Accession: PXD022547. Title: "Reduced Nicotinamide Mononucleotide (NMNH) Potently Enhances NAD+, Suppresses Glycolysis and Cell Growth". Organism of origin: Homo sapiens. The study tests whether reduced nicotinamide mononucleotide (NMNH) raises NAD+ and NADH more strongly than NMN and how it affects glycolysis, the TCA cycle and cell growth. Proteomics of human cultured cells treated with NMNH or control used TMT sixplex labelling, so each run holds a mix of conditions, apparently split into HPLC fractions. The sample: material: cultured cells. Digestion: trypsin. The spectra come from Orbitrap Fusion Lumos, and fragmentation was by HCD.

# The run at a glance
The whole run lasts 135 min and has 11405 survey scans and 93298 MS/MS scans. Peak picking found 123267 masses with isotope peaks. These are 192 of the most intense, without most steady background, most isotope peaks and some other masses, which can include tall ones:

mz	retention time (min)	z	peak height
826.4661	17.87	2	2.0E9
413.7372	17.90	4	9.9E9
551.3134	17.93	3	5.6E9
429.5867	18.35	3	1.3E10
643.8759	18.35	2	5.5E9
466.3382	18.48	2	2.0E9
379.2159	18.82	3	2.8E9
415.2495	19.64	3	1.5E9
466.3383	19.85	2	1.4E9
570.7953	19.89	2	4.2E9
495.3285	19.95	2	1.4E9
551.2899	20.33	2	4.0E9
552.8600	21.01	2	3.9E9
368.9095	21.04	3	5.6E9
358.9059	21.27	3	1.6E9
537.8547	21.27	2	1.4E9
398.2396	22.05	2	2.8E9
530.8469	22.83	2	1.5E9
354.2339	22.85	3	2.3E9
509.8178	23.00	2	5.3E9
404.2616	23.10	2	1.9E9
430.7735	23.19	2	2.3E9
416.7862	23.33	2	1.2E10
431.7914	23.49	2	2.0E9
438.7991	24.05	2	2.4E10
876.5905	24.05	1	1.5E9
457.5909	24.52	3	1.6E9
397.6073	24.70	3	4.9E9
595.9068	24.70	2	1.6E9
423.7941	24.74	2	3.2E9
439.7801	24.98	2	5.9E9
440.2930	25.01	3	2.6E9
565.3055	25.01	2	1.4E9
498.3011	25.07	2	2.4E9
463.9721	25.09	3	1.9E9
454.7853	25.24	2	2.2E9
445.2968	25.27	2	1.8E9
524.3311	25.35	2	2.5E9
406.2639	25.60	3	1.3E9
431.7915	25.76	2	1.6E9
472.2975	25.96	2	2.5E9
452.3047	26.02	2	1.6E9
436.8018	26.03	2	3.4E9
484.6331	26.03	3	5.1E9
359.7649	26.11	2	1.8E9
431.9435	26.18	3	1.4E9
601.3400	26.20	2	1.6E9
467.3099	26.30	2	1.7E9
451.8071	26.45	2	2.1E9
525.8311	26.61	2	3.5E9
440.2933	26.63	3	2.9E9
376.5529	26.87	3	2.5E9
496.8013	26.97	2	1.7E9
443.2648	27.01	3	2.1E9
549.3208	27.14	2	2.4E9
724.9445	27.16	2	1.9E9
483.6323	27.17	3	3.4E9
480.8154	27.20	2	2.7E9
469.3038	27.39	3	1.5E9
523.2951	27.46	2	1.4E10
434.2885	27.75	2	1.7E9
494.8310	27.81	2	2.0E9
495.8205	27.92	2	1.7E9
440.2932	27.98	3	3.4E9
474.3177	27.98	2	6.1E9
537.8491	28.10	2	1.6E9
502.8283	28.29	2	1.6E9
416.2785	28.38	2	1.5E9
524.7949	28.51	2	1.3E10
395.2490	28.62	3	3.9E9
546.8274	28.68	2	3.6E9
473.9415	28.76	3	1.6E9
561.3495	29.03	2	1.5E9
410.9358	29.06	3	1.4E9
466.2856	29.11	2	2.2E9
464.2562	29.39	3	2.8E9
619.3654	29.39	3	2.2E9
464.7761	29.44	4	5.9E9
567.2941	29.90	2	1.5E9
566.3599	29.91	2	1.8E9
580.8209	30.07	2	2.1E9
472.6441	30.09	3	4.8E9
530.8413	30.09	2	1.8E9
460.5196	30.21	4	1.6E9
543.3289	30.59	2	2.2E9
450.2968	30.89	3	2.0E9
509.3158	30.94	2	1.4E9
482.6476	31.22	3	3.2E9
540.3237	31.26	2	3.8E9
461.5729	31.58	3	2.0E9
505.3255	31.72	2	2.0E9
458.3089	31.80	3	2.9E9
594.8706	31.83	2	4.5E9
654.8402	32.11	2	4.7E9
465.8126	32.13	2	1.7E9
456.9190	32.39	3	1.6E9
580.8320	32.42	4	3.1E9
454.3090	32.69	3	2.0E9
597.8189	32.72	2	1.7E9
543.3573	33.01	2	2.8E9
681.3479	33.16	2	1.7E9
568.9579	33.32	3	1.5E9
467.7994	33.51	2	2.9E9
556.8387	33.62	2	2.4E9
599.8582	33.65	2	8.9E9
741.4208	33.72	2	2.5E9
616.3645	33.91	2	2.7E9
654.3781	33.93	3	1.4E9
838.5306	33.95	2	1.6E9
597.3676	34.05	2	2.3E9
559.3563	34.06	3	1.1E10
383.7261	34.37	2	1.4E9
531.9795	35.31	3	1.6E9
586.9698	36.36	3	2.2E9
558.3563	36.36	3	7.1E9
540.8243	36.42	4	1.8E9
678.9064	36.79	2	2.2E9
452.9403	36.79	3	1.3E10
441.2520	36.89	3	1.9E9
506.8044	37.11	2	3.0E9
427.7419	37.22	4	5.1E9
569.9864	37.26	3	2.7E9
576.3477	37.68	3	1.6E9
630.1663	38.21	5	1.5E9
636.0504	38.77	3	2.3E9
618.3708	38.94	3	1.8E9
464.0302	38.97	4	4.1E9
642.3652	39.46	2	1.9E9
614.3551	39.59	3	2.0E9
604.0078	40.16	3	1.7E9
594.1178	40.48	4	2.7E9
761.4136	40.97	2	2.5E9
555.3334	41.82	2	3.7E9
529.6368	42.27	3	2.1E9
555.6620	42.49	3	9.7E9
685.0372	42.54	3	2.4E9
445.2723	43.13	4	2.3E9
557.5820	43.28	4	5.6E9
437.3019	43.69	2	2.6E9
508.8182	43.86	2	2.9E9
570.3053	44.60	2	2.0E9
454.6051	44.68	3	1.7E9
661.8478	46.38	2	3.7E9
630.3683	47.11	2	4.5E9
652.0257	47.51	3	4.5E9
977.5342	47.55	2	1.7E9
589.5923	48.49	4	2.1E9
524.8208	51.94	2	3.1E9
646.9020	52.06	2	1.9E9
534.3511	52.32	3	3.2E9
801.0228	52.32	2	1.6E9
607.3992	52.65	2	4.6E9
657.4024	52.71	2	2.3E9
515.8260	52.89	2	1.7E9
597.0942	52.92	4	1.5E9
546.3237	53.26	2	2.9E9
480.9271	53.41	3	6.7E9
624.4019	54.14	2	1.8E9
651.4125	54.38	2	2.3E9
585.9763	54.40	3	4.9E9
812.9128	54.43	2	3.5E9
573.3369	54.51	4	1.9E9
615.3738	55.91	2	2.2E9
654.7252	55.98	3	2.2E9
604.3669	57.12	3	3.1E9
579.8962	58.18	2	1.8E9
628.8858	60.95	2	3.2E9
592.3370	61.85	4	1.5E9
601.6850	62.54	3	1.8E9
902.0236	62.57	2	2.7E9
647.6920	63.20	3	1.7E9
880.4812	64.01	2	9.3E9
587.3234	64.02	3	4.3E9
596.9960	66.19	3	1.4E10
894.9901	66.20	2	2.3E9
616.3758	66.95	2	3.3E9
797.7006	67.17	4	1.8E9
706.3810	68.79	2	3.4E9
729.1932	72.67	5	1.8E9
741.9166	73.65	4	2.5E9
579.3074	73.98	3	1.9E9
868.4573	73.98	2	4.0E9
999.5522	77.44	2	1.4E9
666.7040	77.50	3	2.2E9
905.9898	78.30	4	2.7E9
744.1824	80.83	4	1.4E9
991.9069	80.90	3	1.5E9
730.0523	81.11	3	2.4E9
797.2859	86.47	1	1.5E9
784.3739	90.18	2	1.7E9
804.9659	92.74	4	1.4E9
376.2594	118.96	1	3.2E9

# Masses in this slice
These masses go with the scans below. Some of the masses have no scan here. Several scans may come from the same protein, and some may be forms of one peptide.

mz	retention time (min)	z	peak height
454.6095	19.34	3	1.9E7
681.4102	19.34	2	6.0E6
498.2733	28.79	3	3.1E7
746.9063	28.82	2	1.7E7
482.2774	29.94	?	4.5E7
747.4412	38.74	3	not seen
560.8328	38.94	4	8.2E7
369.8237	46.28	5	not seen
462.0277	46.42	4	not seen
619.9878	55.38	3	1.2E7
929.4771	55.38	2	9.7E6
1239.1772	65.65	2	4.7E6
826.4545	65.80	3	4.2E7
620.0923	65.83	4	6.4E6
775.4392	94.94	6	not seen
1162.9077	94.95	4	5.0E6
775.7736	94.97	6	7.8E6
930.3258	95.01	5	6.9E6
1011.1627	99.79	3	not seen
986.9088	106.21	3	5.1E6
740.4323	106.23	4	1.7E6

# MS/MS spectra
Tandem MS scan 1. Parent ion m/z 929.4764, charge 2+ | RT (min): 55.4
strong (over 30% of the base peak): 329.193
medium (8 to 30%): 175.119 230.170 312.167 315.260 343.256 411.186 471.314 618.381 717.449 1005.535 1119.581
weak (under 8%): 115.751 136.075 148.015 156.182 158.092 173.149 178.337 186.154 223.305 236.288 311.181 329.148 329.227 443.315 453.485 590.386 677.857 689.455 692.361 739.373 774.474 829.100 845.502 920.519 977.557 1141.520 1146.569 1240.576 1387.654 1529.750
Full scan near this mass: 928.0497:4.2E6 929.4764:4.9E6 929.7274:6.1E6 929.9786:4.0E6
Top candidate: [+229.1629]-IQFVGAC[+57.0215]NPPTDPGR [99%]
Peaks accounted for:
y1-NH3 158.092
y1 175.119
tag ion 230.170
y3-H2O 311.181
y3-NH3 312.167
a1 315.260
y3 329.193
b1 343.256
internal PPTD 411.186
a2 443.315
b2 471.314
a3 590.386
b3 618.381
a4 689.455
b4 717.449
y7 739.373
b5 774.474
b6 845.502
b7 1005.535
b8 1119.581
y12 1240.576
y13 1387.654
b12 1529.750

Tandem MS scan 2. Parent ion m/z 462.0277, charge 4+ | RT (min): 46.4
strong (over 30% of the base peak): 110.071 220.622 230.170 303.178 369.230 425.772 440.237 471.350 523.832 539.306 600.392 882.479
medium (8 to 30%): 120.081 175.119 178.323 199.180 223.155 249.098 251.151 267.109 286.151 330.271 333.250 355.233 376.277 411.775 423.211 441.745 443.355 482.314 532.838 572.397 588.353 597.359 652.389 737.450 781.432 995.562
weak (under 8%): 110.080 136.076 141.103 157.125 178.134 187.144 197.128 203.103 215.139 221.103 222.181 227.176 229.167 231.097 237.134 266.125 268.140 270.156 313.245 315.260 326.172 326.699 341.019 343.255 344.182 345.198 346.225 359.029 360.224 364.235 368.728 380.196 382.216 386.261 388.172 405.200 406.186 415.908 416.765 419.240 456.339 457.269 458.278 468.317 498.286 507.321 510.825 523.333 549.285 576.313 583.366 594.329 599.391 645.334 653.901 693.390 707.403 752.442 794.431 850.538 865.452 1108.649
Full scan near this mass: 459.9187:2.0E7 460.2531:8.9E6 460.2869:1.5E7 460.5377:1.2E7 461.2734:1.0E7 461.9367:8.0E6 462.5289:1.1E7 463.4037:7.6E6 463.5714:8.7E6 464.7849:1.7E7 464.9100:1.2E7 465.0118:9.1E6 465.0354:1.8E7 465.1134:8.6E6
Top candidate: K[+229.1629]LEHLITELVHQR [55%]; alternatively [+229.1629]-KLEHLITELVHQR [40%]
Localization is not certain.
Fragments explained for the leading candidate:
immonium H 110.071
y1 175.119
internal IT-CO 187.144
internal IT-H2O 197.128
internal TE-CO 203.103
internal IT 215.139
y3^2 220.622
internal HL-CO 223.155
b2-H2O^2 227.176
tag ion 230.170
internal TE 231.097
internal VH 237.134
internal EH-H2O 249.098
internal HL 251.151
internal HQ 266.125
internal EH 267.109
y4^2 270.156
y2-NH3 286.151
y2 303.178
internal ITE-H2O 326.172
y5^2 326.699
a1 330.271
internal ITE 344.182
b4-H2O^2 360.224
internal HLI 364.235
b4^2 369.230
internal LEH 380.196
y6-H2O^2 382.216
y10^3 415.908
b5-H2O^2 416.765
y3-NH3 423.211
b5^2 425.772
y3 440.237
y7^2 441.745
a2 443.355
internal LITE 457.269
b2 471.350
b6^2 482.314
y8^2 498.286
b7-H2O^2 523.832
b7^2 532.838
y4 539.306
a3 572.397
b3-NH3 583.366
b8-H2O^2 588.353
b8^2 597.359
b3 600.392
y5 652.389
b9^2 653.901
b4 737.450
y6 781.432
b5 850.538
y7-NH3 865.452
y7 882.479
y8 995.562
y9 1108.649

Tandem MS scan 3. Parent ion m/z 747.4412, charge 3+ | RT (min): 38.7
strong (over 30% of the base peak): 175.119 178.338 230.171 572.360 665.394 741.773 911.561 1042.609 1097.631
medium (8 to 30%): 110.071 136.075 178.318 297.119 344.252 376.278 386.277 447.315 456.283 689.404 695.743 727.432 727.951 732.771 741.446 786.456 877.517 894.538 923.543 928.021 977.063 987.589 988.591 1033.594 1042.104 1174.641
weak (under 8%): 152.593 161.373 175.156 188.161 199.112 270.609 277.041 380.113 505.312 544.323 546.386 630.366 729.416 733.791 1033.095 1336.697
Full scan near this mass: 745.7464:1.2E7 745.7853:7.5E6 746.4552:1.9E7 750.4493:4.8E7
Top candidate: [+229.1629]-RTPVIDADK[+229.1629]PVSSQLR [99%]
Peaks accounted for:
y1 175.119
internal TP 199.112
tag ion 230.171
b1 386.277
b6^2 456.283
y8^2 572.360
y10^2 665.394
y6 689.404
b9^2 727.951
p-H2O^3 741.446
p-NH3^3 741.773
y7 786.456
y14^2 877.517
b6-NH3 894.538
b6 911.561
y15^2 928.021
b14^2 977.063
b15^2 1033.594
b8 1097.631

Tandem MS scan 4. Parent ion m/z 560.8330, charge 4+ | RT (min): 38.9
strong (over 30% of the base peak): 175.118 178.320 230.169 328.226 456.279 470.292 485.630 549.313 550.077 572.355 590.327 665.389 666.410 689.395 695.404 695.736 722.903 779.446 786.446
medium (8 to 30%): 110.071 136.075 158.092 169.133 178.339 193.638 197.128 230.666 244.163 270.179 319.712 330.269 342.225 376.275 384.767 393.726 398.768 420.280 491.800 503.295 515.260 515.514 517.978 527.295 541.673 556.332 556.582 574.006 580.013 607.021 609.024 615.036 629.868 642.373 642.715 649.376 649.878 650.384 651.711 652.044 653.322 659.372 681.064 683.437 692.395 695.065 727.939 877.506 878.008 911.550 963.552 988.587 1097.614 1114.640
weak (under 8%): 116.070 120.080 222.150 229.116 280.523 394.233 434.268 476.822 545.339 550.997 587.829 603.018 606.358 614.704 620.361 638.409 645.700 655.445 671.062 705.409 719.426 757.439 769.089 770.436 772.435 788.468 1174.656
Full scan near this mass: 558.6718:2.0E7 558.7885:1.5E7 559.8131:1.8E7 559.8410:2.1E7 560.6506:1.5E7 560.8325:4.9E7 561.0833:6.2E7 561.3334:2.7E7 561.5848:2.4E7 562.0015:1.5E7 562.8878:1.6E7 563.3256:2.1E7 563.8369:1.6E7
The same neutral mass as scan 3, at another charge and at about the same time. Recurring here: that scan's b8, b9^2, y1, y6, y7, y8^2, y10^2 and y14^2.
Top candidate: [+229.1629]-RTPVIDADK[+229.1629]PVSSQLR [99%]
Peaks accounted for:
y1-NH3 158.092
internal PV-CO 169.133
y1 175.118
b1^2 193.638
internal PV 197.128
tag ion 230.169
b2^2 244.163
b4^2 342.225
y7^2 393.726
b5^2 398.768
b6^2 456.279
b2-NH3 470.292
b9^3 485.630
b7^2 491.800
y4 503.295
b10^3 517.978
b8^2 549.313
b11^3 550.997
p-H2O^4 556.332
p-NH3^4 556.582
y8^2 572.355
b12^3 580.013
y5 590.327
b13^3 609.024
y9^2 629.868
b14^3 651.711
b14^3 iso1 652.044
a4 655.445
y10^2 665.389
b4-NH3 666.410
b4 683.437
y6 689.395
b9-NH3^2 719.426
y11^2 722.903
b9^2 727.939
y12-H2O^2 770.436
y12^2 779.446
y7 786.446
y14^2 877.506
y14^2 iso1 878.008
b6 911.550
b8 1097.614

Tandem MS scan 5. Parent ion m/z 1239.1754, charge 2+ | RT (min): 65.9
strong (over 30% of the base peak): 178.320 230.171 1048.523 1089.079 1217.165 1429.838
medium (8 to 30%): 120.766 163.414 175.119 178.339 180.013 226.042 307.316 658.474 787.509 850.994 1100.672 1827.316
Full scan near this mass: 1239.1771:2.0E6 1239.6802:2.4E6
Top candidate: [+229.1629]-AK[+229.1629]EALELTDTGLLSGSEER [90%]
Peaks accounted for:
y1 175.119
tag ion 230.171
b2 658.474
b3 787.509
b12^2 850.994
y10 1048.523
y18^2 1089.079
b6 1100.672
b9 1429.838

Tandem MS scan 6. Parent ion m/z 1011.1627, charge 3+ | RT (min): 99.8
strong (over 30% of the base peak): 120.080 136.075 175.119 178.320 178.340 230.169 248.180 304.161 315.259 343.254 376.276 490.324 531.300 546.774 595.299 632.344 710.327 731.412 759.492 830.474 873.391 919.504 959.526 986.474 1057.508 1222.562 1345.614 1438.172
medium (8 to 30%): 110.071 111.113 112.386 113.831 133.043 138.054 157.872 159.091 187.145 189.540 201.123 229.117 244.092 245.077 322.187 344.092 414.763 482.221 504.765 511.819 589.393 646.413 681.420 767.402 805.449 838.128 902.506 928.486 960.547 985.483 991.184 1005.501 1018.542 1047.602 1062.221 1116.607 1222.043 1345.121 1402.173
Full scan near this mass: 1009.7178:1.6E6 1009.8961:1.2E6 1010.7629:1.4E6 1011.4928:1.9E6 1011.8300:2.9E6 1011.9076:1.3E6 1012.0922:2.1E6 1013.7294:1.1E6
Top candidate: [+229.1629]-IFVGLC[+57.0215]QVGAWGC[+57.0215]FDEFNRLEER [90%]
Peaks accounted for:
immonium F 120.080
immonium C(cam) 133.043
immonium W 159.091
y1 175.119
tag ion 230.169
y2 304.161
a1 315.259
b1 343.254
b2 490.324
internal FNRL 531.300
y8^2 546.774
b3 589.393
b4 646.413
b5 759.492
p-NH3^3 1005.501
b7 1047.602
y20^2 1222.043
y22^2 1345.121
y22^2 iso1 1345.614

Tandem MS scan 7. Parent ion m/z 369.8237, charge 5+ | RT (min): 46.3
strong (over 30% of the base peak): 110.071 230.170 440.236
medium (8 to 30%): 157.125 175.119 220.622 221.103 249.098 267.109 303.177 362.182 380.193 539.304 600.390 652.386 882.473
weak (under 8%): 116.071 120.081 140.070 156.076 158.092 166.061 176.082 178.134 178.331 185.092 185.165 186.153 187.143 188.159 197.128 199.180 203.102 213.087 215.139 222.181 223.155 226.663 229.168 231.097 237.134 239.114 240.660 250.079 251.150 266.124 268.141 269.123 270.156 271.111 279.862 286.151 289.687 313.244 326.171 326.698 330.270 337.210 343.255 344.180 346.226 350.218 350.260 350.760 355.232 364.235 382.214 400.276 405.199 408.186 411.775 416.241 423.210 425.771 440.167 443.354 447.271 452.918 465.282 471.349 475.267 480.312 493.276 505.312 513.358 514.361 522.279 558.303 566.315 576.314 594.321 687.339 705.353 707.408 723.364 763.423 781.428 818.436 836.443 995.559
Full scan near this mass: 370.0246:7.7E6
Top candidate: K[+229.1629]LEHLITELVHQR [65%]; alternatively [+229.1629]-KLEHLITELVHQR [30%]
Localization is not certain.
Fragments explained for the leading candidate:
immonium H 110.071
y1-NH3 158.092
y1 175.119
y3^2 220.622
tag ion 230.170
y4^2 270.156
y2-NH3 286.151
y2 303.177
internal ITE-H2O 326.171
y5^2 326.698
a1 330.270
internal ITE 344.180
internal LVH 350.218
internal LEH-H2O 362.182
internal HLI 364.235
internal LEH 380.193
y6-H2O^2 382.214
y3-NH3 423.210
b5^2 425.771
y3 440.236
a2 443.354
internal HLIT 465.282
b2 471.349
internal LEHL 493.276
y4-NH3 522.279
y4 539.304
b3 600.390
y5 652.386
y6-H2O 763.423
y6 781.428
y7 882.473
y8 995.559

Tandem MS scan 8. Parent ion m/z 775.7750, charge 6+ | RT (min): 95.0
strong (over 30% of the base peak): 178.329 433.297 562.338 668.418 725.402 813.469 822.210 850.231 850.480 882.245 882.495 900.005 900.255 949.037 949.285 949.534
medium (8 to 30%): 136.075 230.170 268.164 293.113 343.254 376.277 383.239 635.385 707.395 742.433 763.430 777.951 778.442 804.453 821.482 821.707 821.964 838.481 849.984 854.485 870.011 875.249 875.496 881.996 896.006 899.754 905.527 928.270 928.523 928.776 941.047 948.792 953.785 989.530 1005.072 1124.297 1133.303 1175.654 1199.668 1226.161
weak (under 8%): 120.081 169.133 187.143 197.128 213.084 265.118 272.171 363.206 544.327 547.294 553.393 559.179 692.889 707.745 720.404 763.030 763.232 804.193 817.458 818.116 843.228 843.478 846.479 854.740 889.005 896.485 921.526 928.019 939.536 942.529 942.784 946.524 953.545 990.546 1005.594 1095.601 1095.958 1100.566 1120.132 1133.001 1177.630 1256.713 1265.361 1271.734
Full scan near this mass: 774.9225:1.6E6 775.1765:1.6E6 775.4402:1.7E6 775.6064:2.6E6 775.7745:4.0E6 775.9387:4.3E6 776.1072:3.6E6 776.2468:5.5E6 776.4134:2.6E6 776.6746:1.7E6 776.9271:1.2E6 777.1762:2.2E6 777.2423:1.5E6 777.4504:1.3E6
Top candidate: [+229.1629]-TTDLLTDWEK[+229.1629]TK[+229.1629]PVTGNLRPEEALQALTIYEGK[+229.1629] picked at isotope +2 [90%]
Peaks accounted for:
immonium Y 136.075
tag ion 230.170
y4^2 363.206
y1 376.277
y2 433.297
y3-H2O 544.327
b3 547.294
y3 562.338
y4-H2O 707.395
y32^6 720.404
y4 725.402
y5 838.481
y21^3 843.478
b11^2 881.996
b11^2 iso1 882.495
y14^2 896.006
y6-H2O 921.526
y6 939.536
b7 989.530
b25^3 1175.654

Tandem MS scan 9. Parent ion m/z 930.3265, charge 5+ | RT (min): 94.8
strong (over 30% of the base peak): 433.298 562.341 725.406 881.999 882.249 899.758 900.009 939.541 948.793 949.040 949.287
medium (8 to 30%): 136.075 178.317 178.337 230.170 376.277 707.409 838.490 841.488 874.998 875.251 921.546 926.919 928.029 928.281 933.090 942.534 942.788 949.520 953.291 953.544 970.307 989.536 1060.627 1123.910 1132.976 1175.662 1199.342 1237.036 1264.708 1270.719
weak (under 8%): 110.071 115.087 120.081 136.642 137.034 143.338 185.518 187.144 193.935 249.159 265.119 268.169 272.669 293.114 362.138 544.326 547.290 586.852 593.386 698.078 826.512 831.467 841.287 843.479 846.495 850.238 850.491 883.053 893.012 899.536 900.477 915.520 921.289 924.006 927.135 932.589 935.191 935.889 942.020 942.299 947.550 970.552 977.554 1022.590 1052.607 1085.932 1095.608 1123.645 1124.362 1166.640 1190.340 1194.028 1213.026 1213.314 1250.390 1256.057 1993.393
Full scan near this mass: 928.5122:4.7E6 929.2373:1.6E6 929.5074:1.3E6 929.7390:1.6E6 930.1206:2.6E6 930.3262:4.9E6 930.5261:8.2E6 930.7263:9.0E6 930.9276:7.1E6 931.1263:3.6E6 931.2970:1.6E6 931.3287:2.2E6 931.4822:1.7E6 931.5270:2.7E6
Top candidate: [+229.1629]-TTDLLTDWEK[+229.1629]TK[+229.1629]PVTGNLRPEEALQALTIYEGK[+229.1629] [90%]
Peaks accounted for:
immonium Y 136.075
tag ion 230.170
y3-H2O^2 272.669
y1 376.277
y2 433.298
y3-H2O 544.326
b3 547.290
y3 562.341
b12^3 707.409
y4 725.406
b10^2 831.467
y5 838.490
y21^3 843.479
b11^2 881.999
p-NH3^5 926.919
y6 939.541
b7 989.536
y7 1052.607
b12^2 1060.627
y8 1123.645
b24^3 1132.976
y19^2 1166.640
b25^3 1175.662
b26^3 1199.342
b27^3 1237.036
y21^2 1264.708
b28^3 1270.719

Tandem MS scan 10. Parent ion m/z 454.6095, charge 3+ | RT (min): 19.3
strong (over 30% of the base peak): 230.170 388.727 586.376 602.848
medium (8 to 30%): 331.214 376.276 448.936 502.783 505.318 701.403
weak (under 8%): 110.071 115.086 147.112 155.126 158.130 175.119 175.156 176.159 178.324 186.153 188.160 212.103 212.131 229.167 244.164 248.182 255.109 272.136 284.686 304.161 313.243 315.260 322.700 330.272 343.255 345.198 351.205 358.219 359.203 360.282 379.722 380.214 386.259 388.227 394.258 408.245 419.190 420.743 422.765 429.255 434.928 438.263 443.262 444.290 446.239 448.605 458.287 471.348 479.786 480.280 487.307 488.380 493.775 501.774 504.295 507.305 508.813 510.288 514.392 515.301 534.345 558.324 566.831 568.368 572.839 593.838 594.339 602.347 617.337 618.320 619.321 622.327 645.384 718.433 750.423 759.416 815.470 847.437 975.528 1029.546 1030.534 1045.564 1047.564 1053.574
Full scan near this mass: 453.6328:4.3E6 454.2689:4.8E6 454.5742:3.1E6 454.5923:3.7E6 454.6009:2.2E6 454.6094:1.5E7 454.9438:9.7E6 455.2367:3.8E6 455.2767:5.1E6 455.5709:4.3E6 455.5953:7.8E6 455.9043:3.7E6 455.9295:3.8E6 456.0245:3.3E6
Top candidate: LK[+229.1629]DDREK[+229.1629] [95%]
Peaks accounted for:
tag ion 230.170
internal DR 272.136
b3-H2O^2 284.686
y3-NH3^2 322.700
y3^2 331.214
b4^2 351.205
y1 376.276
y4-H2O^2 379.722
y4-NH3^2 380.214
y4^2 388.727
b5-NH3^2 420.743
b5^2 429.255
y5^2 446.239
p-H2O^3 448.605
p-NH3^3 448.936
b2 471.348
y2-H2O 487.307
b6^2 493.775
y2 505.318
b3-H2O 568.368
b3 586.376
b4 701.403
y4-NH3 759.416

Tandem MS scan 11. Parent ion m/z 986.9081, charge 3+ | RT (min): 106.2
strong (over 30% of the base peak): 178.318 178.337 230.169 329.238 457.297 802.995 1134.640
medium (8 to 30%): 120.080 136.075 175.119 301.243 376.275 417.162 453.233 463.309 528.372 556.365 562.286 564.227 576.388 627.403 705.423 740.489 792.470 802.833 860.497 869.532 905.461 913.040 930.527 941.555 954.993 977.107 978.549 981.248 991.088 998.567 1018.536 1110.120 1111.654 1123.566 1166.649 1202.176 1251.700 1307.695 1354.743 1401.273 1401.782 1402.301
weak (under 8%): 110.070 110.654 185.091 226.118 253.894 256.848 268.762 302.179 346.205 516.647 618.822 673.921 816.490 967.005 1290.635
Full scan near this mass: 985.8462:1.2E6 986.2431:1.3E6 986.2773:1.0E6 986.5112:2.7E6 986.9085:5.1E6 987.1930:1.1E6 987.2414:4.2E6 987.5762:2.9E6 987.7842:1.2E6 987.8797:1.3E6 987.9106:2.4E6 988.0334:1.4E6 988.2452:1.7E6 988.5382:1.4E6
Top candidate: [+229.1629]-VQVALEELQDLK[+229.1629]GVWSELSK[+229.1629] [99%]
Peaks accounted for:
tag ion 230.169
a1 301.243
b1 329.238
y1 376.275
b2 457.297
y2 463.309
a3 528.372
b3 556.365
y3 576.388
b4 627.403
y4 705.423
b5 740.489
y5 792.470
y10^2 802.995
y11^2 860.497
b6 869.532
b12^2 913.040
b13^2 941.555
y6 978.549
p-NH3^3 981.248
b14^2 991.088
b7 998.567
y15^2 1110.120
b8 1111.654
y8 1134.640
y16^2 1166.649
y17^2 1202.176
y18^2 1251.700
b10 1354.743

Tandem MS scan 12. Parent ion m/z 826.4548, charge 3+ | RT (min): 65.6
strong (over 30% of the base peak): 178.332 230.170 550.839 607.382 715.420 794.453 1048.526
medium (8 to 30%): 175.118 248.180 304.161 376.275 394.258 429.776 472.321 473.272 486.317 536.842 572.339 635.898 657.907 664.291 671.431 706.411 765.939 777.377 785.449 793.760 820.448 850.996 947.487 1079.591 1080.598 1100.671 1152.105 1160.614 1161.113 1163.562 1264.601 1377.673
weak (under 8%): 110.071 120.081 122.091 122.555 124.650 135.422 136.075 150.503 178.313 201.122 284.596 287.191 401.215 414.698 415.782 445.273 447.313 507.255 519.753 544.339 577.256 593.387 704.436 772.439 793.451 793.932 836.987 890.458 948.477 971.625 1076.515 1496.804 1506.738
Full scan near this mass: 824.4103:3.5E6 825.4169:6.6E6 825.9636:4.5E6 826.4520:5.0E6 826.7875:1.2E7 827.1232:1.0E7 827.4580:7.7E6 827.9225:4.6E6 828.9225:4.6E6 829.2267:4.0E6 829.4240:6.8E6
Same neutral mass as scan 5, at another charge and at about the same time. Recurring here: that scan's b6, b12^2, y1 and y10.
Top candidate: [+229.1629]-AK[+229.1629]EALELTDTGLLSGSEER [99%]
Peaks accounted for:
y1 175.118
internal LS 201.122
tag ion 230.170
y2 304.161
b3^2 394.258
b4^2 429.776
b5^2 486.317
b6^2 550.839
y5 577.256
b7^2 607.382
b8^2 657.907
y6 664.291
internal K[+229.1629]EAL 671.431
b9-H2O^2 706.411
b9^2 715.420
b10^2 765.939
y7 777.377
b11-H2O^2 785.449
b11^2 794.453
p-H2O^3 820.448
b12^2 850.996
y8 890.458
y9 947.487
b5 971.625
y10 1048.526
b6 1100.671
y11 1163.562
y12 1264.601
y13 1377.673
y14 1506.738

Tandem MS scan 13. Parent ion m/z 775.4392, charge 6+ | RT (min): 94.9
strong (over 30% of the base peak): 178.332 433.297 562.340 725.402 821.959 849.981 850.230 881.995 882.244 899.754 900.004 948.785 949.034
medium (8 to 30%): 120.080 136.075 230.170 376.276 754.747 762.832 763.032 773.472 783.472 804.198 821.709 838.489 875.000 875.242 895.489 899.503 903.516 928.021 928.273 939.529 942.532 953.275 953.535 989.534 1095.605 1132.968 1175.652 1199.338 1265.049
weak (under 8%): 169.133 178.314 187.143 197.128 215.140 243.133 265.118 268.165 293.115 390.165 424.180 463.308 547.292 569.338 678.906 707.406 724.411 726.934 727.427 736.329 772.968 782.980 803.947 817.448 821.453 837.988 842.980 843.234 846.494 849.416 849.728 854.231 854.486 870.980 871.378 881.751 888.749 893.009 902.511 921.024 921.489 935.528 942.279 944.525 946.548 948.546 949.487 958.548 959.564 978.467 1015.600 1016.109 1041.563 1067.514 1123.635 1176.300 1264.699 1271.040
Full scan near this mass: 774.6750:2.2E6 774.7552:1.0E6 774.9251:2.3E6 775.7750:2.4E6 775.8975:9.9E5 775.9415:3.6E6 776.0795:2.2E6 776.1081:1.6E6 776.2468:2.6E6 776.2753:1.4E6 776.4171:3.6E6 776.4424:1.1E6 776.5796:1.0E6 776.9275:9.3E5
The same neutral mass as scan 9, in a different charge state and at about the same time. Shared peaks include that scan's b26^3, y1, y2, y3, y4, y5, y6 and y21^2.
Top candidate: [+229.1629]-TTDLLTDWEK[+229.1629]TK[+229.1629]PVTGNLRPEEALQALTIYEGK[+229.1629] [90%]
Peaks accounted for:
immonium Y 136.075
tag ion 230.170
y1 376.276
y2 433.297
b3 547.292
y3 562.340
b12^3 707.406
y4 725.402
y5-NH3 821.453
y5 838.489
b11^2 881.995
y6 939.529
b7 989.534
b24^3 1132.968
b25^3 1175.652
b26^3 1199.338
y21^2 1264.699

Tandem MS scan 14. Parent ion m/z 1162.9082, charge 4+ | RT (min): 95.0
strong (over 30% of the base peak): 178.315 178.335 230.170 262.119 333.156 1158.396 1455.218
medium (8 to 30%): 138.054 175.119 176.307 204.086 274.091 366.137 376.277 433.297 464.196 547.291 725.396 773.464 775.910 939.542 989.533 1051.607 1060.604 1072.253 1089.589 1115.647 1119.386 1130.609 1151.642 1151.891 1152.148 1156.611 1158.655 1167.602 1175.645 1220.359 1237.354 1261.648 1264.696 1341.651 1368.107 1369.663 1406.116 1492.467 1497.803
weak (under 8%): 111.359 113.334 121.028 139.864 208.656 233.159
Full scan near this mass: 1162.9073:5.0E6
Top candidate: [+229.1629]-TTDLLTDWEK[+229.1629]TK[+229.1629]PVTGNLRPEEALQALTIYEGK[+229.1629] picked at isotope +1 [90%]
Peaks accounted for:
tag ion 230.170
y1 376.277
y2 433.297
b3 547.291
y4 725.396
b5 773.464
y6 939.542
b7 989.533
b12-H2O^2 1051.607
b12^2 1060.604
p-NH3^4 1158.396
b14^2 1158.655
b25^3 1175.645
y26^3 1220.359
y21^2 1264.696
y31^3 1406.116

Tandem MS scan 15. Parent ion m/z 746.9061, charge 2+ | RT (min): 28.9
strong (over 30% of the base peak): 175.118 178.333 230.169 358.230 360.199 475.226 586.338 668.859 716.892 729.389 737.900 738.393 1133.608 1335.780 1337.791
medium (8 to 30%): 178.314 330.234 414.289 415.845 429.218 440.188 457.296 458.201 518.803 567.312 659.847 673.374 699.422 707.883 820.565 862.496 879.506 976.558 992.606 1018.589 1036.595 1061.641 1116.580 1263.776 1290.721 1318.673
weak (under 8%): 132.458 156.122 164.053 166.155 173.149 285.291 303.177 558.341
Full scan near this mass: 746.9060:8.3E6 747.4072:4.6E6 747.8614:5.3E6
Top candidate: [+229.1629]-QVELYRN[+0.9840]GQR [99%]
Peaks accounted for:
y1 175.118
tag ion 230.169
y2 303.177
a1 330.234
b1 358.230
y3 360.199
b2 457.296
y4-NH3 458.201
y4 475.226
a3 558.341
b7^2 567.312
b3 586.338
b9^2 659.847
b4 699.422
p-H2O^2 737.900
p-NH3^2 738.393
b5 862.496
b6 1018.589
b7-NH3 1116.580
b7 1133.608

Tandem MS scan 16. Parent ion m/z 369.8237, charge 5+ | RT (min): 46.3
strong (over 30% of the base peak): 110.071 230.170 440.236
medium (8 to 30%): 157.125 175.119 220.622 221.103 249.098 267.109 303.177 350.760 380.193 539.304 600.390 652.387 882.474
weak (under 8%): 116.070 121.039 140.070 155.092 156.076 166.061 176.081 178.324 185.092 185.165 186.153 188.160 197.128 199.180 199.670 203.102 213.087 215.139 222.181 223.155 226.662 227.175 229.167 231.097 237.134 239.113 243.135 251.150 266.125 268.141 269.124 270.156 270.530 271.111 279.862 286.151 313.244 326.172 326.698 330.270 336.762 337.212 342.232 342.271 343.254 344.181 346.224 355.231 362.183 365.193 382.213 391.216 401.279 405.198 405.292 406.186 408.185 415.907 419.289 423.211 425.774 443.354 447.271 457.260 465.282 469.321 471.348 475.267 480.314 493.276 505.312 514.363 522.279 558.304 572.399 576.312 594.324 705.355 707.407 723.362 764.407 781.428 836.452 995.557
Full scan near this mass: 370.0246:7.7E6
Top candidate: K[+229.1629]LEHLITELVHQR [80%]; alternatively [+229.1629]-KLEHLITELVHQR [15%]
Localization is not certain.
Fragments explained for the leading candidate:
immonium H 110.071
y1 175.119
y3^2 220.622
b2-H2O^2 227.175
tag ion 230.170
y4^2 270.156
y2-NH3 286.151
y2 303.177
internal ITE-H2O 326.172
y5^2 326.698
a1 330.270
internal ITE 344.181
internal LEH-H2O 362.183
internal VHQ 365.193
internal LEH 380.193
y6-H2O^2 382.213
y6^2 391.216
y10^3 415.907
y3-NH3 423.211
b5^2 425.774
y3 440.236
a2 443.354
internal HLIT 465.282
b2 471.348
internal LEHL 493.276
y4-NH3 522.279
y4 539.304
a3 572.399
b3 600.390
y5 652.387
y6-NH3 764.407
y6 781.428
y7 882.474
y8 995.557

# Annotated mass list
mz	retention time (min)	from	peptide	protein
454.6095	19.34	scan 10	LK[+229.1629]DDREK[+229.1629]	DYNC1H1
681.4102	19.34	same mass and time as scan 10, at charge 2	LK[+229.1629]DDREK[+229.1629]	DYNC1H1
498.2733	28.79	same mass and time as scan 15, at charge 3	[+229.1629]-QVELYRN[+0.9840]GQR	DYNC1H1
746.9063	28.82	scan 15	[+229.1629]-QVELYRN[+0.9840]GQR	DYNC1H1
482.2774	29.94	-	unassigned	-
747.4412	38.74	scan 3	[+229.1629]-RTPVIDADK[+229.1629]PVSSQLR	DYNC1H1
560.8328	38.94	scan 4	[+229.1629]-RTPVIDADK[+229.1629]PVSSQLR	DYNC1H1
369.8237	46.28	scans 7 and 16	K[+229.1629]LEHLITELVHQR (site uncertain)	DYNC1H1
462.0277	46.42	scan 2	K[+229.1629]LEHLITELVHQR (site uncertain)	DYNC1H1
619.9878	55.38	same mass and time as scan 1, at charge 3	[+229.1629]-IQFVGAC[+57.0215]NPPTDPGR	DYNC1H1
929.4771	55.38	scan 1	[+229.1629]-IQFVGAC[+57.0215]NPPTDPGR	DYNC1H1
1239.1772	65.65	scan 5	[+229.1629]-AK[+229.1629]EALELTDTGLLSGSEER	DYNC1H1
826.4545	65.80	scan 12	[+229.1629]-AK[+229.1629]EALELTDTGLLSGSEER	DYNC1H1
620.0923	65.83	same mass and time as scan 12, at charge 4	[+229.1629]-AK[+229.1629]EALELTDTGLLSGSEER	DYNC1H1
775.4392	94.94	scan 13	[+229.1629]-TTDLLTDWEK[+229.1629]TK[+229.1629]PVTGNLRPEEALQALTIYEGK[+229.1629]	DYNC1H1
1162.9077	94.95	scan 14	[+229.1629]-TTDLLTDWEK[+229.1629]TK[+229.1629]PVTGNLRPEEALQALTIYEGK[+229.1629] picked at isotope +1	DYNC1H1
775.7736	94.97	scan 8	[+229.1629]-TTDLLTDWEK[+229.1629]TK[+229.1629]PVTGNLRPEEALQALTIYEGK[+229.1629] picked at isotope +2	DYNC1H1
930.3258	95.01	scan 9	[+229.1629]-TTDLLTDWEK[+229.1629]TK[+229.1629]PVTGNLRPEEALQALTIYEGK[+229.1629]	DYNC1H1
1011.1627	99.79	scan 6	[+229.1629]-IFVGLC[+57.0215]QVGAWGC[+57.0215]FDEFNRLEER	DYNC1H1
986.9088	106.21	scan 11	[+229.1629]-VQVALEELQDLK[+229.1629]GVWSELSK[+229.1629]	DYNC1H1
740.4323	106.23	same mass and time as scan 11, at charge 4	[+229.1629]-VQVALEELQDLK[+229.1629]GVWSELSK[+229.1629]	DYNC1H1

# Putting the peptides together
- Scans 1, 2, 3, 4, 5, 6, 7, 8, 9, 10, 11, 12, 13, 14, 15 and 16: 9 peptides of Cytoplasmic dynein 1 heavy chain 1 (DYNC1H1, Q14204). These scans cover residues 121-136, 1186-1195, 1254-1286, 1290-1296, 1300-1338, 1807-1819, 1944-1966 and 2706-2720 of its 4646 residues.